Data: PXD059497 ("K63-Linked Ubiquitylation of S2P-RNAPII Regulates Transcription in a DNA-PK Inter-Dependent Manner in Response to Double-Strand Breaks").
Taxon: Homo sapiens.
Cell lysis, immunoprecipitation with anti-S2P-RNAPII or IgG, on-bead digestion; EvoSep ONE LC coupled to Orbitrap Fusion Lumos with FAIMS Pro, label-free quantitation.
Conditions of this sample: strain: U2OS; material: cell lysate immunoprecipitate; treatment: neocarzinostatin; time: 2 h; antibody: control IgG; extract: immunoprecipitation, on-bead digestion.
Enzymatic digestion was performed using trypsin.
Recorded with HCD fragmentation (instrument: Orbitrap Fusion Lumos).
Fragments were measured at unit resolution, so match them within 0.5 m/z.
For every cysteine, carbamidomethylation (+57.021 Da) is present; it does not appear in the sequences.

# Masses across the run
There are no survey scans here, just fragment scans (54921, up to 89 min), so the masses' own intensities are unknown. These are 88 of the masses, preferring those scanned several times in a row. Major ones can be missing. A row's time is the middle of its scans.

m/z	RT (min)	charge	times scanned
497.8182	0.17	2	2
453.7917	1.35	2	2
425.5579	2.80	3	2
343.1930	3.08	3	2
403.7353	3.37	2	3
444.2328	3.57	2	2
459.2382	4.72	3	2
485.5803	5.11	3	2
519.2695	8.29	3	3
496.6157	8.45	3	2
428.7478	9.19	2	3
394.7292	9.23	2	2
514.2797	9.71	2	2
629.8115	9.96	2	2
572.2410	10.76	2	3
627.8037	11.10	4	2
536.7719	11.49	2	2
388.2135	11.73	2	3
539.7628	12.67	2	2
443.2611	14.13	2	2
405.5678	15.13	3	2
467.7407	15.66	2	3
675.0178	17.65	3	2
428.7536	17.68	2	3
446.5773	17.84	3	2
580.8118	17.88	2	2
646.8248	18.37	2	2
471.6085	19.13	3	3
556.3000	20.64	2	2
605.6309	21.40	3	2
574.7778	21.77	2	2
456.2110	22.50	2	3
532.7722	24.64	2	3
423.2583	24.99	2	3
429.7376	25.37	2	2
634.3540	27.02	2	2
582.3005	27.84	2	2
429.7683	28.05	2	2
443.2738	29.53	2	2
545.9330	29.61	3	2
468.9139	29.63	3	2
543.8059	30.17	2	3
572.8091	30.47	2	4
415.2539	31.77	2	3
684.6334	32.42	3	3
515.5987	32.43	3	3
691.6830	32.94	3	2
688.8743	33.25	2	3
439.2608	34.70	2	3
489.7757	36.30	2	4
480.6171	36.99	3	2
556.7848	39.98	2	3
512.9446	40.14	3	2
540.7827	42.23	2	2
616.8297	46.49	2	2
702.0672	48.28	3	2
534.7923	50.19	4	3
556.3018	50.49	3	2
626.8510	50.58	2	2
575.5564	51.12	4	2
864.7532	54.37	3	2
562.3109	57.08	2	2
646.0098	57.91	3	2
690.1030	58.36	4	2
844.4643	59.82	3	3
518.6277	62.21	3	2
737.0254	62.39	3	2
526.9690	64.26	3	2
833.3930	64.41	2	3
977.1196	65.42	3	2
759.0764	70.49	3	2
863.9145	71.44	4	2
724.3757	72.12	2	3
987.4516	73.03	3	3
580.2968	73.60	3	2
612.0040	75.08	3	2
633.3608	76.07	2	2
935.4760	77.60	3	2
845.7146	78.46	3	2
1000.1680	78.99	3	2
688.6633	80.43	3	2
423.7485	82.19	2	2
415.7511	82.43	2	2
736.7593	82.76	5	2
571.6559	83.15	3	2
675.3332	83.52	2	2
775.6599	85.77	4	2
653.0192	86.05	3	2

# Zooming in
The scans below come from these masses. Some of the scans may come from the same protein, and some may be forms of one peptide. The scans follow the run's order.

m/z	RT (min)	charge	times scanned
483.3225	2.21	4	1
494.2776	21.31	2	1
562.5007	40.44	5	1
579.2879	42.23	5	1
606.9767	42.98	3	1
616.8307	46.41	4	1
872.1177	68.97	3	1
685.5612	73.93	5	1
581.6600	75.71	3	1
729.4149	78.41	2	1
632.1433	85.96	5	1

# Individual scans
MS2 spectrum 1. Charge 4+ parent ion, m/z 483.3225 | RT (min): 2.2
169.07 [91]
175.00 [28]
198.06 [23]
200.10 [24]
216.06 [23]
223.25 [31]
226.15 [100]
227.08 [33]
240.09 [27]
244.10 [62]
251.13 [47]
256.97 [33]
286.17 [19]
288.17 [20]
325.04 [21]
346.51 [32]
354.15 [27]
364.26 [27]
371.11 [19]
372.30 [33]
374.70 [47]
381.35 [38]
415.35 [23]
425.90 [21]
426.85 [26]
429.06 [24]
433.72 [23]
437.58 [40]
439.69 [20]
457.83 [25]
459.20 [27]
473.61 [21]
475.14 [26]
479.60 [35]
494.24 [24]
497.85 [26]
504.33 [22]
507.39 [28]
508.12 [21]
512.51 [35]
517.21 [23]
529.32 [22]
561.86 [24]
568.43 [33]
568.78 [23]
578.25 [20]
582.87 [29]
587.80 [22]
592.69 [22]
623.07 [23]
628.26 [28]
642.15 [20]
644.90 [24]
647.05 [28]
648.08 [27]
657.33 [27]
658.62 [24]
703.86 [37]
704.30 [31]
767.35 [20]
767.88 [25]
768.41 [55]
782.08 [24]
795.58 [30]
Sequence: AKPVKASKPKKAKPVKPK
P(correct): 0.99
Protein: Histone H1.0 (H1-0, P07305)
Peak labels:
169.07 [91] [?]
175.00 [28] [?]
198.06 [23] [?]
200.10 [24] [b2+]
216.06 [23] [?]
223.25 [31] [?]
226.15 [100] [y2-H2O+]
227.08 [33] [?]
240.09 [27] [?]
244.10 [62] [y2+]
251.13 [47] [?]
256.97 [33] [?]
286.17 [19] [?]
288.17 [20] [?]
325.04 [21] [?]
346.51 [32] [?]
354.15 [27] [?]
364.26 [27] [?]
371.11 [19] [?]
372.30 [33] [y3+]
374.70 [47] [?]
381.35 [38] [?]
415.35 [23] [?]
425.90 [21] [?]
426.85 [26] [?]
429.06 [24] [?]
433.72 [23] [?]
437.58 [40] [?]
439.69 [20] [?]
457.83 [25] [?]
459.20 [27] [?]
473.61 [21] [?]
475.14 [26] [?]
479.60 [35] [?]
494.24 [24] [?]
497.85 [26] [?]
504.33 [22] [?]
507.39 [28] [b5-NH3+]
508.12 [21] [?]
512.51 [35] [y9++ or y14+++]
517.21 [23] [?]
529.32 [22] [?]
561.86 [24] [?]
568.43 [33] [y5+]
568.78 [23] [?]
578.25 [20] [?]
582.87 [29] [?]
587.80 [22] [?]
592.69 [22] [?]
623.07 [23] [?]
628.26 [28] [?]
642.15 [20] [?]
644.90 [24] [?]
647.05 [28] [?]
648.08 [27] [?]
657.33 [27] [?]
658.62 [24] [?]
703.86 [37] [y13++]
704.30 [31] [?]
767.35 [20] [y7+]
767.88 [25] [?]
768.41 [55] [y14++]
782.08 [24] [?]
795.58 [30] [?]

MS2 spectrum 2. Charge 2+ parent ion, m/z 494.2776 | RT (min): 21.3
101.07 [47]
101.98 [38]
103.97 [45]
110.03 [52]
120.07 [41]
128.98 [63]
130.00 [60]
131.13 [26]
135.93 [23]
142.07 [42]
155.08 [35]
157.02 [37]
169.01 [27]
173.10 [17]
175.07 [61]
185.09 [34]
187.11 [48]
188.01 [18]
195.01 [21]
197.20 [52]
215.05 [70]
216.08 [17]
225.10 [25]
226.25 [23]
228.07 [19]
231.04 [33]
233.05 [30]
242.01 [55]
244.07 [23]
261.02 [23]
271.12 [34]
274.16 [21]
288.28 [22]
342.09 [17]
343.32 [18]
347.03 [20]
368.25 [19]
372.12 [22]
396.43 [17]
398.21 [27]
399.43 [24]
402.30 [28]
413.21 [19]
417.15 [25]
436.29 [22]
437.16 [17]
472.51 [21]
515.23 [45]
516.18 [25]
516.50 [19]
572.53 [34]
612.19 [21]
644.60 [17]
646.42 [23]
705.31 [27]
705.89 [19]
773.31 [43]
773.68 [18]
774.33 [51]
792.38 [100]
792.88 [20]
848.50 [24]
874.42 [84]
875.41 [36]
Sequence: ITEELNLR
P(correct): 0.99
Protein: Vacuolar protein sorting-associated protein 72 homolog (VPS72, Q15906)
Peak labels:
101.07 [47] [?]
101.98 [38] [?]
103.97 [45] [?]
110.03 [52] [?]
120.07 [41] [?]
128.98 [63] [?]
130.00 [60] [?]
131.13 [26] [?]
135.93 [23] [?]
142.07 [42] [?]
155.08 [35] [?]
157.02 [37] [y1-H2O+]
169.01 [27] [?]
173.10 [17] [?]
175.07 [61] [y1+]
185.09 [34] [?]
187.11 [48] [a2+]
188.01 [18] [?]
195.01 [21] [?]
197.20 [52] [?]
215.05 [70] [b2+]
216.08 [17] [?]
225.10 [25] [?]
226.25 [23] [?]
228.07 [19] [?]
231.04 [33] [?]
233.05 [30] [?]
242.01 [55] [?]
244.07 [23] [?]
261.02 [23] [?]
271.12 [34] [?]
274.16 [21] [?]
288.28 [22] [y2+]
342.09 [17] [?]
343.32 [18] [?]
347.03 [20] [?]
368.25 [19] [?]
372.12 [22] [?]
396.43 [17] [?]
398.21 [27] [?]
399.43 [24] [?]
402.30 [28] [y3+]
413.21 [19] [?]
417.15 [25] [?]
436.29 [22] [?]
437.16 [17] [?]
472.51 [21] [?]
515.23 [45] [y4+]
516.18 [25] [?]
516.50 [19] [?]
572.53 [34] [?]
612.19 [21] [?]
644.60 [17] [?]
646.42 [23] [?]
705.31 [27] [?]
705.89 [19] [?]
773.31 [43] [y6+]
773.68 [18] [?]
774.33 [51] [?]
792.38 [100] [?]
792.88 [20] [?]
848.50 [24] [?]
874.42 [84] [y7+]
875.41 [36] [y7+ isotope]

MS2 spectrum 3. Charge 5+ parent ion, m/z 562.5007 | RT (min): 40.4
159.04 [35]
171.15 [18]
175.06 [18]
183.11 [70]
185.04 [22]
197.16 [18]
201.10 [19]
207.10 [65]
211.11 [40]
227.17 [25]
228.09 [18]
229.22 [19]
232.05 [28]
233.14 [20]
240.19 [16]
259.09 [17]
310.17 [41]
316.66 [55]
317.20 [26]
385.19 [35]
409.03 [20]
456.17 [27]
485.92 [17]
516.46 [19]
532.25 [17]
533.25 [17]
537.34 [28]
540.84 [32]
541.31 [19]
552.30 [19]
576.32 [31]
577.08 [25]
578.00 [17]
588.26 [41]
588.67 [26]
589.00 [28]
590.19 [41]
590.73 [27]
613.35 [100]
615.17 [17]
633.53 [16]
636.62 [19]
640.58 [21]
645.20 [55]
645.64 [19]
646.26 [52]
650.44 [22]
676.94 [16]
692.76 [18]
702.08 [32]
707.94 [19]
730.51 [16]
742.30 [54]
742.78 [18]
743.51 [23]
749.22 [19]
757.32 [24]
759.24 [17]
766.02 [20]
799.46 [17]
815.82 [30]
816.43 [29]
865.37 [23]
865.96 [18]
Sequence: RLDIDEKPLVVQLNWNKDDREGR
P(correct): 0.99
Protein: Afadin (AFDN, P55196)
Peak labels:
159.04 [35] [Imm-W]
171.15 [18] [?]
175.06 [18] [y1+]
183.11 [70] [?]
185.04 [22] [?]
197.16 [18] [?]
201.10 [19] [?]
207.10 [65] [?]
211.11 [40] [?]
227.17 [25] [?]
228.09 [18] [?]
229.22 [19] [?]
232.05 [28] [y2+]
233.14 [20] [?]
240.19 [16] [?]
259.09 [17] [?]
310.17 [41] [?]
316.66 [55] [y5++]
317.20 [26] [?]
385.19 [35] [b3+]
409.03 [20] [?]
456.17 [27] [?]
485.92 [17] [?]
516.46 [19] [?]
532.25 [17] [?]
533.25 [17] [?]
537.34 [28] [?]
540.84 [32] [b9++]
541.31 [19] [?]
552.30 [19] [?]
576.32 [31] [?]
577.08 [25] [?]
578.00 [17] [?]
588.26 [41] [y9++]
588.67 [26] [?]
589.00 [28] [?]
590.19 [41] [b10++]
590.73 [27] [?]
613.35 [100] [b5+]
615.17 [17] [?]
633.53 [16] [?]
636.62 [19] [?]
640.58 [21] [?]
645.20 [55] [?]
645.64 [19] [?]
646.26 [52] [?]
650.44 [22] [?]
676.94 [16] [?]
692.76 [18] [?]
702.08 [32] [y11++]
707.94 [19] [?]
730.51 [16] [?]
742.30 [54] [b6+]
742.78 [18] [?]
743.51 [23] [?]
749.22 [19] [?]
757.32 [24] [?]
759.24 [17] [?]
766.02 [20] [y12++]
799.46 [17] [?]
815.82 [30] [y13++]
816.43 [29] [?]
865.37 [23] [?]
865.96 [18] [?]

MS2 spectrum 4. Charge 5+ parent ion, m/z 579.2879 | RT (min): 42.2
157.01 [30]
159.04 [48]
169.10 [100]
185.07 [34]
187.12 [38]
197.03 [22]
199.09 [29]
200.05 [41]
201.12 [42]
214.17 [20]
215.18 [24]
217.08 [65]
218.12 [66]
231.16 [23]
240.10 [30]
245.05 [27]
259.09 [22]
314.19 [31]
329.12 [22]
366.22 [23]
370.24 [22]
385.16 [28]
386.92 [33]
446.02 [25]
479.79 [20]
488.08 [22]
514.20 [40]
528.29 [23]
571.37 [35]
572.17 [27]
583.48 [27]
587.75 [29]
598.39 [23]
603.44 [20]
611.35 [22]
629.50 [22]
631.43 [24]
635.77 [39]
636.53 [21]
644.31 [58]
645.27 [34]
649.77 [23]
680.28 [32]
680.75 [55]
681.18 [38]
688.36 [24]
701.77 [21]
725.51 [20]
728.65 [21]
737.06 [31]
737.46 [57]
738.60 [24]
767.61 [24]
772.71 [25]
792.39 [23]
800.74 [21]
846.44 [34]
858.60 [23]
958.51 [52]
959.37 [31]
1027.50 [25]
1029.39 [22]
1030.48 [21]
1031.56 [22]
Sequence: LMEDRIAECSSQLAEEEEKAKNLAK
P(correct): 0.99
Protein: Myosin-10 (MYH10, P35580)
Peak labels:
157.01 [30] [?]
159.04 [48] [?]
169.10 [100] [?]
185.07 [34] [?]
187.12 [38] [?]
197.03 [22] [?]
199.09 [29] [?]
200.05 [41] [y2-H2O+]
201.12 [42] [?]
214.17 [20] [?]
215.18 [24] [?]
217.08 [65] [a2+]
218.12 [66] [y2+]
231.16 [23] [?]
240.10 [30] [?]
245.05 [27] [b2+]
259.09 [22] [?]
314.19 [31] [?]
329.12 [22] [?]
366.22 [23] [?]
370.24 [22] [?]
385.16 [28] [?]
386.92 [33] [y7++]
446.02 [25] [?]
479.79 [20] [b8++]
488.08 [22] [?]
514.20 [40] [?]
528.29 [23] [?]
571.37 [35] [?]
572.17 [27] [?]
583.48 [27] [?]
587.75 [29] [?]
598.39 [23] [?]
603.44 [20] [b10++]
611.35 [22] [?]
629.50 [22] [?]
631.43 [24] [?]
635.77 [39] [?]
636.53 [21] [?]
644.31 [58] [y6+]
645.27 [34] [?]
649.77 [23] [?]
680.28 [32] [?]
680.75 [55] [y12++]
681.18 [38] [?]
688.36 [24] [?]
701.77 [21] [b12-H2O++]
725.51 [20] [?]
728.65 [21] [?]
737.06 [31] [y13++]
737.46 [57] [?]
738.60 [24] [?]
767.61 [24] [b13++]
772.71 [25] [y7+]
792.39 [23] [?]
800.74 [21] [?]
846.44 [34] [?]
858.60 [23] [b15-H2O++]
958.51 [52] [b8+]
959.37 [31] [b8+ isotope]
1027.50 [25] [?]
1029.39 [22] [?]
1030.48 [21] [?]
1031.56 [22] [?]

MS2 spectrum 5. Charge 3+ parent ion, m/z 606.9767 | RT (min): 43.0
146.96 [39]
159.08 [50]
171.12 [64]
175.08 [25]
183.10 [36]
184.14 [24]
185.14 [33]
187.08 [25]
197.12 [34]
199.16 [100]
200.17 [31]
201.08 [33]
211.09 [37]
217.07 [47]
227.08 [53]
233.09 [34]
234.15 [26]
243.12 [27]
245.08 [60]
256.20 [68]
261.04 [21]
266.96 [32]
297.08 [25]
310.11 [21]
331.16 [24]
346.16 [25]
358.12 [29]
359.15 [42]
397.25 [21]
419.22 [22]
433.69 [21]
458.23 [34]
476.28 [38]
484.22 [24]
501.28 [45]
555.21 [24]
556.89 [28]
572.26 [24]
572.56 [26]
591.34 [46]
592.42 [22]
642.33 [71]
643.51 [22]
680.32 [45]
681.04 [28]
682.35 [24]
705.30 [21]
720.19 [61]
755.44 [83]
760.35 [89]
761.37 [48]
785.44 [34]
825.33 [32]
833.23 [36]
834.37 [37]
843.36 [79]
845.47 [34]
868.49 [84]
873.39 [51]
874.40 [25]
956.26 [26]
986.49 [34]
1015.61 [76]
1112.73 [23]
Sequence: KMEEEILLLEDQNSK
P(correct): 0.99
Protein: Myosin-10 (MYH10, P35580)
Peak labels:
146.96 [39] [y1+]
159.08 [50] [?]
171.12 [64] [?]
175.08 [25] [?]
183.10 [36] [?]
184.14 [24] [?]
185.14 [33] [?]
187.08 [25] [?]
197.12 [34] [?]
199.16 [100] [?]
200.17 [31] [?]
201.08 [33] [?]
211.09 [37] [?]
217.07 [47] [?]
227.08 [53] [?]
233.09 [34] [?]
234.15 [26] [?]
243.12 [27] [b2-NH3+]
245.08 [60] [?]
256.20 [68] [?]
261.04 [21] [?]
266.96 [32] [?]
297.08 [25] [?]
310.11 [21] [?]
331.16 [24] [y3-NH3+]
346.16 [25] [?]
358.12 [29] [?]
359.15 [42] [?]
397.25 [21] [?]
419.22 [22] [?]
433.69 [21] [?]
458.23 [34] [?]
476.28 [38] [y4+]
484.22 [24] [?]
501.28 [45] [?]
555.21 [24] [?]
556.89 [28] [?]
572.26 [24] [?]
572.56 [26] [?]
591.34 [46] [y5+]
592.42 [22] [y5+ isotope]
642.33 [71] [?]
643.51 [22] [?]
680.32 [45] [?]
681.04 [28] [?]
682.35 [24] [?]
705.30 [21] [?]
720.19 [61] [y6+]
755.44 [83] [?]
760.35 [89] [b6+]
761.37 [48] [b6+ isotope]
785.44 [34] [?]
825.33 [32] [?]
833.23 [36] [y7+]
834.37 [37] [?]
843.36 [79] [?]
845.47 [34] [?]
868.49 [84] [?]
873.39 [51] [b7+]
874.40 [25] [b7+ isotope]
956.26 [26] [?]
986.49 [34] [b8+]
1015.61 [76] [?]
1112.73 [23] [?]

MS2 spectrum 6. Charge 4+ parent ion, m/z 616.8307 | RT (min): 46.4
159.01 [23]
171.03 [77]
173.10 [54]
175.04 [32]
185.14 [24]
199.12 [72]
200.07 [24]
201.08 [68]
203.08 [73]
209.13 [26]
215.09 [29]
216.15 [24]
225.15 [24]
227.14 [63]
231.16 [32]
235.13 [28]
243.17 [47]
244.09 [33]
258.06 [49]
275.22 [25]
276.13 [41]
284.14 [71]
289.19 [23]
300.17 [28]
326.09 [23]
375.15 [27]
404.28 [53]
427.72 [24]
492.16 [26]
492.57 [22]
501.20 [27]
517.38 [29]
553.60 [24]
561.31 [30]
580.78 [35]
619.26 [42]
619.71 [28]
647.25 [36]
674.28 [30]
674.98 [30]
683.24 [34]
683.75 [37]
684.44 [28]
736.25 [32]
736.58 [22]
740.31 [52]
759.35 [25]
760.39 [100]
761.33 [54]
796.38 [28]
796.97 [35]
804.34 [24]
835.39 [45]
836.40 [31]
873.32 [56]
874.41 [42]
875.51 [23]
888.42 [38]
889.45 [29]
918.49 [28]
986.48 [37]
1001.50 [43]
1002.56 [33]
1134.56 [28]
Against scan 5, the neutral mass is about 645.39 Da heavier. Recurring here: that scan's b6+, b7+ and b8+.
Sequence: KMEEEILLLEDQNSKFIKEK
P(correct): 0.99
Protein: Myosin-10 (MYH10, P35580)
Peak labels:
159.01 [23] [?]
171.03 [77] [?]
173.10 [54] [?]
175.04 [32] [?]
185.14 [24] [?]
199.12 [72] [?]
200.07 [24] [?]
201.08 [68] [?]
203.08 [73] [?]
209.13 [26] [?]
215.09 [29] [?]
216.15 [24] [?]
225.15 [24] [?]
227.14 [63] [?]
231.16 [32] [?]
235.13 [28] [?]
243.17 [47] [?]
244.09 [33] [?]
258.06 [49] [?]
275.22 [25] [?]
276.13 [41] [y2+]
284.14 [71] [?]
289.19 [23] [?]
300.17 [28] [?]
326.09 [23] [?]
375.15 [27] [?]
404.28 [53] [y3+]
427.72 [24] [?]
492.16 [26] [?]
492.57 [22] [?]
501.20 [27] [b4-NH3+]
517.38 [29] [y4+]
553.60 [24] [?]
561.31 [30] [y9++]
580.78 [35] [?]
619.26 [42] [y10++ or a5+]
619.71 [28] [?]
647.25 [36] [b5+]
674.28 [30] [?]
674.98 [30] [?]
683.24 [34] [?]
683.75 [37] [y11++]
684.44 [28] [?]
736.25 [32] [?]
736.58 [22] [b12++]
740.31 [52] [y12++]
759.35 [25] [?]
760.39 [100] [b6+]
761.33 [54] [b6+ isotope]
796.38 [28] [y13++]
796.97 [35] [?]
804.34 [24] [?]
835.39 [45] [?]
836.40 [31] [?]
873.32 [56] [b7+]
874.41 [42] [?]
875.51 [23] [?]
888.42 [38] [?]
889.45 [29] [?]
918.49 [28] [?]
986.48 [37] [b8+]
1001.50 [43] [?]
1002.56 [33] [?]
1134.56 [28] [?]

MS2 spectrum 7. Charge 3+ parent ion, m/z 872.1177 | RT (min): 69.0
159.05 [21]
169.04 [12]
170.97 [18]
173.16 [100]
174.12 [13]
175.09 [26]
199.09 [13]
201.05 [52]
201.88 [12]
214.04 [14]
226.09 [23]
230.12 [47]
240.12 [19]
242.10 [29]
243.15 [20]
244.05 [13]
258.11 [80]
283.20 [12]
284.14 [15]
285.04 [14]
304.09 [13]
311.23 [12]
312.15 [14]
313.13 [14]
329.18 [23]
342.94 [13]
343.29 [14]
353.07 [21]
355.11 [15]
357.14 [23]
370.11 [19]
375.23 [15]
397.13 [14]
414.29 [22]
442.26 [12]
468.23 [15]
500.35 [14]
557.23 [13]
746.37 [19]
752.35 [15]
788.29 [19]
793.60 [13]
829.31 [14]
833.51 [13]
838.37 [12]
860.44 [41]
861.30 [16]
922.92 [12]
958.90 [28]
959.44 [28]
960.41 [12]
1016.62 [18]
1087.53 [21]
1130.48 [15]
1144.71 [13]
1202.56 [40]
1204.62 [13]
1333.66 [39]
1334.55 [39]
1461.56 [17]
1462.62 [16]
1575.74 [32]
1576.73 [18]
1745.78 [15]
Sequence: SLGVTQLAVAVNKMDQVNWQQER
P(correct): 0.99
Protein: HBS1-like protein (HBS1L, Q9Y450)
Peak labels:
159.05 [21] [Imm-W]
169.04 [12] [?]
170.97 [18] [?]
173.16 [100] [a2+]
174.12 [13] [?]
175.09 [26] [y1+]
199.09 [13] [?]
201.05 [52] [b2+]
201.88 [12] [?]
214.04 [14] [?]
226.09 [23] [?]
230.12 [47] [a3+]
240.12 [19] [b3-H2O+]
242.10 [29] [?]
243.15 [20] [?]
244.05 [13] [?]
258.11 [80] [b3+]
283.20 [12] [?]
284.14 [15] [?]
285.04 [14] [?]
304.09 [13] [y2+]
311.23 [12] [?]
312.15 [14] [?]
313.13 [14] [?]
329.18 [23] [a4+]
342.94 [13] [?]
343.29 [14] [?]
353.07 [21] [?]
355.11 [15] [?]
357.14 [23] [b4+]
370.11 [19] [?]
375.23 [15] [?]
397.13 [14] [?]
414.29 [22] [y3-H2O+]
442.26 [12] [?]
468.23 [15] [?]
500.35 [14] [?]
557.23 [13] [?]
746.37 [19] [y5+]
752.35 [15] [b8-H2O+]
788.29 [19] [y12++]
793.60 [13] [?]
829.31 [14] [?]
833.51 [13] [?]
838.37 [12] [y13++]
860.44 [41] [y6+]
861.30 [16] [y6+ isotope]
922.92 [12] [y15++]
958.90 [28] [y16++]
959.44 [28] [y7+]
960.41 [12] [y7+ isotope]
1016.62 [18] [?]
1087.53 [21] [y8+]
1130.48 [15] [?]
1144.71 [13] [?]
1202.56 [40] [y9+]
1204.62 [13] [?]
1333.66 [39] [y10+]
1334.55 [39] [y10+ isotope]
1461.56 [17] [y11+]
1462.62 [16] [y11+ isotope]
1575.74 [32] [y12+]
1576.73 [18] [y12+ isotope]
1745.78 [15] [y14+]

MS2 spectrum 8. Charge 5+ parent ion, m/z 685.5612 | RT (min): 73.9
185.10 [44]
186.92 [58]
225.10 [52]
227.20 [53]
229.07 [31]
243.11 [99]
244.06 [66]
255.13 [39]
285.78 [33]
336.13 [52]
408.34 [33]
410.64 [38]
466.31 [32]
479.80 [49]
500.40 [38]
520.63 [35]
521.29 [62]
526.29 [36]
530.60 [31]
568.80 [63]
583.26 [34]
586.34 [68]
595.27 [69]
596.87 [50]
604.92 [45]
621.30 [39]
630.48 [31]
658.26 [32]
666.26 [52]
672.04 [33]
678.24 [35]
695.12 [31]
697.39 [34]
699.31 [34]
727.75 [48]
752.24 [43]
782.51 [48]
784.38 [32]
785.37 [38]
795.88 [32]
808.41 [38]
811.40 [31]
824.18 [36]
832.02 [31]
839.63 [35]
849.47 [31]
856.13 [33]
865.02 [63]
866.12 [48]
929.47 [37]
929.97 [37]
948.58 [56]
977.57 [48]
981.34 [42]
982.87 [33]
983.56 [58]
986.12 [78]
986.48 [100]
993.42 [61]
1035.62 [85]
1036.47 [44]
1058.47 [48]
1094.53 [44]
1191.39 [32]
Sequence: NQKLLQAGEENQVLELLIHRDGEFQELMK at M+1
P(correct): 0.90
Protein: Mediator of RNA polymerase II transcription subunit 4 (MED4, Q9NPJ6)
Peak labels:
185.10 [44] [?]
186.92 [58] [?]
225.10 [52] [?]
227.20 [53] [?]
229.07 [31] [?]
243.11 [99] [b2+]
244.06 [66] [?]
255.13 [39] [?]
285.78 [33] [?]
336.13 [52] [?]
408.34 [33] [?]
410.64 [38] [?]
466.31 [32] [?]
479.80 [49] [?]
500.40 [38] [?]
520.63 [35] [?]
521.29 [62] [?]
526.29 [36] [?]
530.60 [31] [?]
568.80 [63] [?]
583.26 [34] [?]
586.34 [68] [?]
595.27 [69] [?]
596.87 [50] [?]
604.92 [45] [?]
621.30 [39] [?]
630.48 [31] [?]
658.26 [32] [?]
666.26 [52] [?]
672.04 [33] [?]
678.24 [35] [?]
695.12 [31] [?]
697.39 [34] [?]
699.31 [34] [?]
727.75 [48] [?]
752.24 [43] [?]
782.51 [48] [?]
784.38 [32] [?]
785.37 [38] [?]
795.88 [32] [?]
808.41 [38] [?]
811.40 [31] [?]
824.18 [36] [?]
832.02 [31] [?]
839.63 [35] [?]
849.47 [31] [?]
856.13 [33] [?]
865.02 [63] [y14++]
866.12 [48] [?]
929.47 [37] [y15++]
929.97 [37] [?]
948.58 [56] [?]
977.57 [48] [?]
981.34 [42] [y8+]
982.87 [33] [?]
983.56 [58] [?]
986.12 [78] [?]
986.48 [100] [y16++]
993.42 [61] [?]
1035.62 [85] [y17++]
1036.47 [44] [?]
1058.47 [48] [?]
1094.53 [44] [?]
1191.39 [32] [?]

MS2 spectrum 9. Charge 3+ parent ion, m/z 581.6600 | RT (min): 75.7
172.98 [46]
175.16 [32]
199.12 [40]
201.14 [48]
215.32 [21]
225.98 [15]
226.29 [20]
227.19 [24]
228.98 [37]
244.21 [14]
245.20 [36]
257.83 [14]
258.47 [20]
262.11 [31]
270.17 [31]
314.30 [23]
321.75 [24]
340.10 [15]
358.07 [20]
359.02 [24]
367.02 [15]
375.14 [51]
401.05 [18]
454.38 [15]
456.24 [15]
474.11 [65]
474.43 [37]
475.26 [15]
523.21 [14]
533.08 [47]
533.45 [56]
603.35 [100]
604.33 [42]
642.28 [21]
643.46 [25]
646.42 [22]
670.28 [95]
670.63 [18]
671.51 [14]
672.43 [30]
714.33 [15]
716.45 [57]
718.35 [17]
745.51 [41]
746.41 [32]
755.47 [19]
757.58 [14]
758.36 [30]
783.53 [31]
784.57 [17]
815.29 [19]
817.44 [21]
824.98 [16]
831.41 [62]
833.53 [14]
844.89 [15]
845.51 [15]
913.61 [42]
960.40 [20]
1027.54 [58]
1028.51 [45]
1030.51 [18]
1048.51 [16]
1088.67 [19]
Sequence: ERLLSALEDLEVLSR
P(correct): 0.99
Protein: Mediator of RNA polymerase II transcription subunit 4 (MED4, Q9NPJ6)
Peak labels:
172.98 [46] [?]
175.16 [32] [y1+]
199.12 [40] [?]
201.14 [48] [?]
215.32 [21] [?]
225.98 [15] [?]
226.29 [20] [?]
227.19 [24] [?]
228.98 [37] [?]
244.21 [14] [y2-H2O+]
245.20 [36] [?]
257.83 [14] [?]
258.47 [20] [?]
262.11 [31] [y2+]
270.17 [31] [?]
314.30 [23] [?]
321.75 [24] [?]
340.10 [15] [?]
358.07 [20] [?]
359.02 [24] [?]
367.02 [15] [?]
375.14 [51] [y3+]
401.05 [18] [?]
454.38 [15] [?]
456.24 [15] [?]
474.11 [65] [?]
474.43 [37] [y4+]
475.26 [15] [y4+ isotope]
523.21 [14] [?]
533.08 [47] [?]
533.45 [56] [?]
603.35 [100] [y5+]
604.33 [42] [y5+ isotope]
642.28 [21] [?]
643.46 [25] [?]
646.42 [22] [?]
670.28 [95] [b6+]
670.63 [18] [?]
671.51 [14] [?]
672.43 [30] [?]
714.33 [15] [?]
716.45 [57] [y6+]
718.35 [17] [?]
745.51 [41] [?]
746.41 [32] [?]
755.47 [19] [?]
757.58 [14] [?]
758.36 [30] [?]
783.53 [31] [b7+]
784.57 [17] [b7+ isotope]
815.29 [19] [?]
817.44 [21] [?]
824.98 [16] [?]
831.41 [62] [y7+]
833.53 [14] [?]
844.89 [15] [?]
845.51 [15] [?]
913.61 [42] [?]
960.40 [20] [y8+]
1027.54 [58] [b9+]
1028.51 [45] [b9+ isotope]
1030.51 [18] [?]
1048.51 [16] [?]
1088.67 [19] [?]

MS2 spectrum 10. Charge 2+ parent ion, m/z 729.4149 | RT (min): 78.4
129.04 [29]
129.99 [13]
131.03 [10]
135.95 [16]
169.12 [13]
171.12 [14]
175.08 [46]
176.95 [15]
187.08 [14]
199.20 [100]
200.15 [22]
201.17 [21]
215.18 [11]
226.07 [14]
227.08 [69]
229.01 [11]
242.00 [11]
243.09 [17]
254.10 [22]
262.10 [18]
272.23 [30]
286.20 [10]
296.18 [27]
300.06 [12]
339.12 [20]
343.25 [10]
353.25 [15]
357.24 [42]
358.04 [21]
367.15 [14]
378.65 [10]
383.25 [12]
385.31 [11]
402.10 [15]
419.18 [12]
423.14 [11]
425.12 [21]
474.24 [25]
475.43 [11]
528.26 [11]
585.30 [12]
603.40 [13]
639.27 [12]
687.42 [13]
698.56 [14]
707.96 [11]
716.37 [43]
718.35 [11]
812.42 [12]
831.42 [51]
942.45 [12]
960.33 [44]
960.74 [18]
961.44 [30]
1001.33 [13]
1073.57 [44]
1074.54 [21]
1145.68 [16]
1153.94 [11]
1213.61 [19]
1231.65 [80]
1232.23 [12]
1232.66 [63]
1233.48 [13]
Compared with scan 9, the neutral mass is about 285.14 Da lighter. Shared peaks include scan 9's y1+, y2+, y4+, y5+, y6+, y7+ and y8+. Shifted by that mass: scan 9's b6+ to 385.31 (b4+ here).
Sequence: LLSALEDLEVLSR
P(correct): 0.99
Protein: Mediator of RNA polymerase II transcription subunit 4 (MED4, Q9NPJ6)
Peak labels:
129.04 [29] [?]
129.99 [13] [?]
131.03 [10] [?]
135.95 [16] [?]
169.12 [13] [?]
171.12 [14] [?]
175.08 [46] [y1+]
176.95 [15] [?]
187.08 [14] [?]
199.20 [100] [a2+]
200.15 [22] [?]
201.17 [21] [?]
215.18 [11] [?]
226.07 [14] [?]
227.08 [69] [b2+]
229.01 [11] [?]
242.00 [11] [?]
243.09 [17] [?]
254.10 [22] [?]
262.10 [18] [y2+]
272.23 [30] [?]
286.20 [10] [a3+]
296.18 [27] [b3-H2O+]
300.06 [12] [?]
339.12 [20] [?]
343.25 [10] [?]
353.25 [15] [?]
357.24 [42] [a4+]
358.04 [21] [?]
367.15 [14] [b4-H2O+]
378.65 [10] [?]
383.25 [12] [?]
385.31 [11] [b4+]
402.10 [15] [?]
419.18 [12] [?]
423.14 [11] [?]
425.12 [21] [?]
474.24 [25] [y4+]
475.43 [11] [?]
528.26 [11] [?]
585.30 [12] [y5-H2O+]
603.40 [13] [y5+]
639.27 [12] [?]
687.42 [13] [?]
698.56 [14] [?]
707.96 [11] [?]
716.37 [43] [y6+]
718.35 [11] [?]
812.42 [12] [?]
831.42 [51] [y7+]
942.45 [12] [y8-H2O+]
960.33 [44] [y8+]
960.74 [18] [?]
961.44 [30] [?]
1001.33 [13] [?]
1073.57 [44] [y9+]
1074.54 [21] [y9+ isotope]
1145.68 [16] [?]
1153.94 [11] [?]
1213.61 [19] [y11-H2O+]
1231.65 [80] [y11+]
1232.23 [12] [?]
1232.66 [63] [?]
1233.48 [13] [?]

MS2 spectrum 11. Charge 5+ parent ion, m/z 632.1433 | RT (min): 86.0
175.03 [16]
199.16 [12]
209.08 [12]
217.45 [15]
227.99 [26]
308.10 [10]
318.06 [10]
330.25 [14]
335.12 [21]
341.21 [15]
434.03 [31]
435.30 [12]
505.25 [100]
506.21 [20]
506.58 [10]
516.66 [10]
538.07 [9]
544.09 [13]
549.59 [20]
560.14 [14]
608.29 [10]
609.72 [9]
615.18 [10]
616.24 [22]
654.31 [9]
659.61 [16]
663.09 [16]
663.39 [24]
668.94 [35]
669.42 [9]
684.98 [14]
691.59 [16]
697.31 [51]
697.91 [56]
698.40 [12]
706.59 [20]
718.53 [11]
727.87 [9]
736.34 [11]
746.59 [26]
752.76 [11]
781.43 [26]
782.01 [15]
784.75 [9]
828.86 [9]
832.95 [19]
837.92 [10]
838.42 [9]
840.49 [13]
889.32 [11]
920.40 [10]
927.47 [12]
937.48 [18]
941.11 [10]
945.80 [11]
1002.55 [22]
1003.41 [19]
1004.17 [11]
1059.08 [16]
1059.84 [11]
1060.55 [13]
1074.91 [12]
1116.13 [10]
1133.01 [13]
Sequence: AGVLAHLEEERDLKITDIIIFFQAVCR
P(correct): 0.99
Protein: Myosin-10 (MYH10, P35580)
Peak labels:
175.03 [16] [y1+]
199.16 [12] [?]
209.08 [12] [?]
217.45 [15] [?]
227.99 [26] [b3+]
308.10 [10] [?]
318.06 [10] [y2-NH3+]
330.25 [14] [?]
335.12 [21] [y2+]
341.21 [15] [b4+]
434.03 [31] [y3+]
435.30 [12] [?]
505.25 [100] [y4+]
506.21 [20] [y4+ isotope]
506.58 [10] [?]
516.66 [10] [?]
538.07 [9] [?]
544.09 [13] [?]
549.59 [20] [?]
560.14 [14] [?]
608.29 [10] [?]
609.72 [9] [?]
615.18 [10] [y5-H2O+]
616.24 [22] [y5-NH3+]
654.31 [9] [?]
659.61 [16] [?]
663.09 [16] [?]
663.39 [24] [?]
668.94 [35] [b18+++]
669.42 [9] [?]
684.98 [14] [?]
691.59 [16] [?]
697.31 [51] [?]
697.91 [56] [?]
698.40 [12] [?]
706.59 [20] [?]
718.53 [11] [?]
727.87 [9] [?]
736.34 [11] [?]
746.59 [26] [y18+++]
752.76 [11] [?]
781.43 [26] [b14++]
782.01 [15] [?]
784.75 [9] [?]
828.86 [9] [?]
832.95 [19] [?]
837.92 [10] [b15++]
838.42 [9] [?]
840.49 [13] [?]
889.32 [11] [?]
920.40 [10] [b9+]
927.47 [12] [y7+]
937.48 [18] [?]
941.11 [10] [?]
945.80 [11] [b17++]
1002.55 [22] [b18++]
1003.41 [19] [?]
1004.17 [11] [?]
1059.08 [16] [b19++]
1059.84 [11] [?]
1060.55 [13] [?]
1074.91 [12] [?]
1116.13 [10] [?]
1133.01 [13] [?]

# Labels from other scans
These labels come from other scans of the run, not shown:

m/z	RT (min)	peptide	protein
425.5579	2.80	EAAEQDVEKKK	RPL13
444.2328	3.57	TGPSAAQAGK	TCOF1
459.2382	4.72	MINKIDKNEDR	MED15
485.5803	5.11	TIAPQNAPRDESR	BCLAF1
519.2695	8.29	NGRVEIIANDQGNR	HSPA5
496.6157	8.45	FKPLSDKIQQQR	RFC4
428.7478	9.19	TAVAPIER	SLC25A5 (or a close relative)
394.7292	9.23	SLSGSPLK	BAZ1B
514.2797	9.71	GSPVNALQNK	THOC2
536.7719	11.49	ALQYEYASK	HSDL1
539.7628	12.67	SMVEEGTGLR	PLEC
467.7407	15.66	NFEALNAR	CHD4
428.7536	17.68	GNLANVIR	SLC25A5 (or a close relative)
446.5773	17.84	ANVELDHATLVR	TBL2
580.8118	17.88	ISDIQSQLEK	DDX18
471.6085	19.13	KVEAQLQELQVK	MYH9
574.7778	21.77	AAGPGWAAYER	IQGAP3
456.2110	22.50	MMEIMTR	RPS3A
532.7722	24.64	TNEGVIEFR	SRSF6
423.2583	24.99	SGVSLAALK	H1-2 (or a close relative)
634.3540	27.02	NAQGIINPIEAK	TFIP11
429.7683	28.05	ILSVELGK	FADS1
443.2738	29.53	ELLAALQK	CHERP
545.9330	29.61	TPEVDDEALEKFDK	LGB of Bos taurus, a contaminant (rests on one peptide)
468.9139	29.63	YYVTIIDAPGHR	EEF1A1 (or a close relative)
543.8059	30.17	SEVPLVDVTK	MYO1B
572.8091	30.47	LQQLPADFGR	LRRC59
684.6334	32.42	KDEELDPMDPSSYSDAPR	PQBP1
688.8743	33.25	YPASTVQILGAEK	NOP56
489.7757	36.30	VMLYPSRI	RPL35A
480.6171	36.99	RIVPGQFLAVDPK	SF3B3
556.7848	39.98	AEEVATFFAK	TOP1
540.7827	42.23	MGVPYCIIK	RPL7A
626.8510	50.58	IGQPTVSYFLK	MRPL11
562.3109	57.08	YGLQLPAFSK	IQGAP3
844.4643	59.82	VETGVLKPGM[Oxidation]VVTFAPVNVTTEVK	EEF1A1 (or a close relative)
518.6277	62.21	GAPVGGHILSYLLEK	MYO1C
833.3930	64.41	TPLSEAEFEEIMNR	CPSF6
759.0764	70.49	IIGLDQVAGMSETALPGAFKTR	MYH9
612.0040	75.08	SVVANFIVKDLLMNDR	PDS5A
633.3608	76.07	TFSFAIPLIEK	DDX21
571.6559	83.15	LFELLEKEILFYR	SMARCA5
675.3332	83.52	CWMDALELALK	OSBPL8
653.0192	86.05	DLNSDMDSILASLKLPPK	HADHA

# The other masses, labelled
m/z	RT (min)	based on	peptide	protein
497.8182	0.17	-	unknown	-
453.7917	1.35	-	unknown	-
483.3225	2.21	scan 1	AKPVKASKPKKAKPVKPK	H1-0
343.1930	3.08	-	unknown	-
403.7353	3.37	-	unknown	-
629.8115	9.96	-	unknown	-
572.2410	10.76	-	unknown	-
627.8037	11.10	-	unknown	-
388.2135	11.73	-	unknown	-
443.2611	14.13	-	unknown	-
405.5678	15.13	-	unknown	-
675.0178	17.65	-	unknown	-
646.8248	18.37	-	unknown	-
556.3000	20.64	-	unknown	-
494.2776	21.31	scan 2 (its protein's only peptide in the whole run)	ITEELNLR	VPS72 (rests on one peptide)
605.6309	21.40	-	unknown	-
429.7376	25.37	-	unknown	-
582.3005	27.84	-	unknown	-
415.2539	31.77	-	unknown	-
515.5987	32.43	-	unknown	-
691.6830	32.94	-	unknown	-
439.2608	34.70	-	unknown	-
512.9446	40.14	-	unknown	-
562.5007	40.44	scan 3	RLDIDEKPLVVQLNWNKDDREGR	AFDN
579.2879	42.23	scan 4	LMEDRIAECSSQLAEEEEKAKNLAK	MYH10
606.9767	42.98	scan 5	KMEEEILLLEDQNSK	MYH10
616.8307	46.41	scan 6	KMEEEILLLEDQNSKFIKEK	MYH10
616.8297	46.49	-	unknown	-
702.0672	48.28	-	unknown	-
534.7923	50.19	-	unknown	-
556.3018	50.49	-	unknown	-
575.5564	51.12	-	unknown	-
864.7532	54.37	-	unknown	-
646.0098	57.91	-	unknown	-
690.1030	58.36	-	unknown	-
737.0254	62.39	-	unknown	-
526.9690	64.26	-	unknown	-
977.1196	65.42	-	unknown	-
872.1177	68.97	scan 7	SLGVTQLAVAVNKMDQVNWQQER	HBS1L
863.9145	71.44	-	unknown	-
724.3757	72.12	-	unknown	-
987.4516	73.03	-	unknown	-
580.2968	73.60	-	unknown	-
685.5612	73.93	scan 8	NQKLLQAGEENQVLELLIHRDGEFQELMK at M+1	MED4
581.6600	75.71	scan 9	ERLLSALEDLEVLSR	MED4
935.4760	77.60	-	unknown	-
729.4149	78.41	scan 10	LLSALEDLEVLSR	MED4
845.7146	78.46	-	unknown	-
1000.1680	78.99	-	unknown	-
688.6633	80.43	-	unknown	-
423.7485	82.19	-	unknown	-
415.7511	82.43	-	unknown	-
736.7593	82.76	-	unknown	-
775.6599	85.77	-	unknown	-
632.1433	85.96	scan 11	AGVLAHLEEERDLKITDIIIFFQAVCR	MYH10

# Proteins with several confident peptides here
- Scans 4, 5, 6 and 11: 4 peptides of Myosin-10 (MYH10, P35580). These scans cover residues 772-798, 982-1001 and 1003-1027 of its 1976 residues.
- Scans 8, 9 and 10: 3 peptides of Mediator of RNA polymerase II transcription subunit 4 (MED4, Q9NPJ6). These scans cover residues 28-42 and 53-81 of its 270 residues.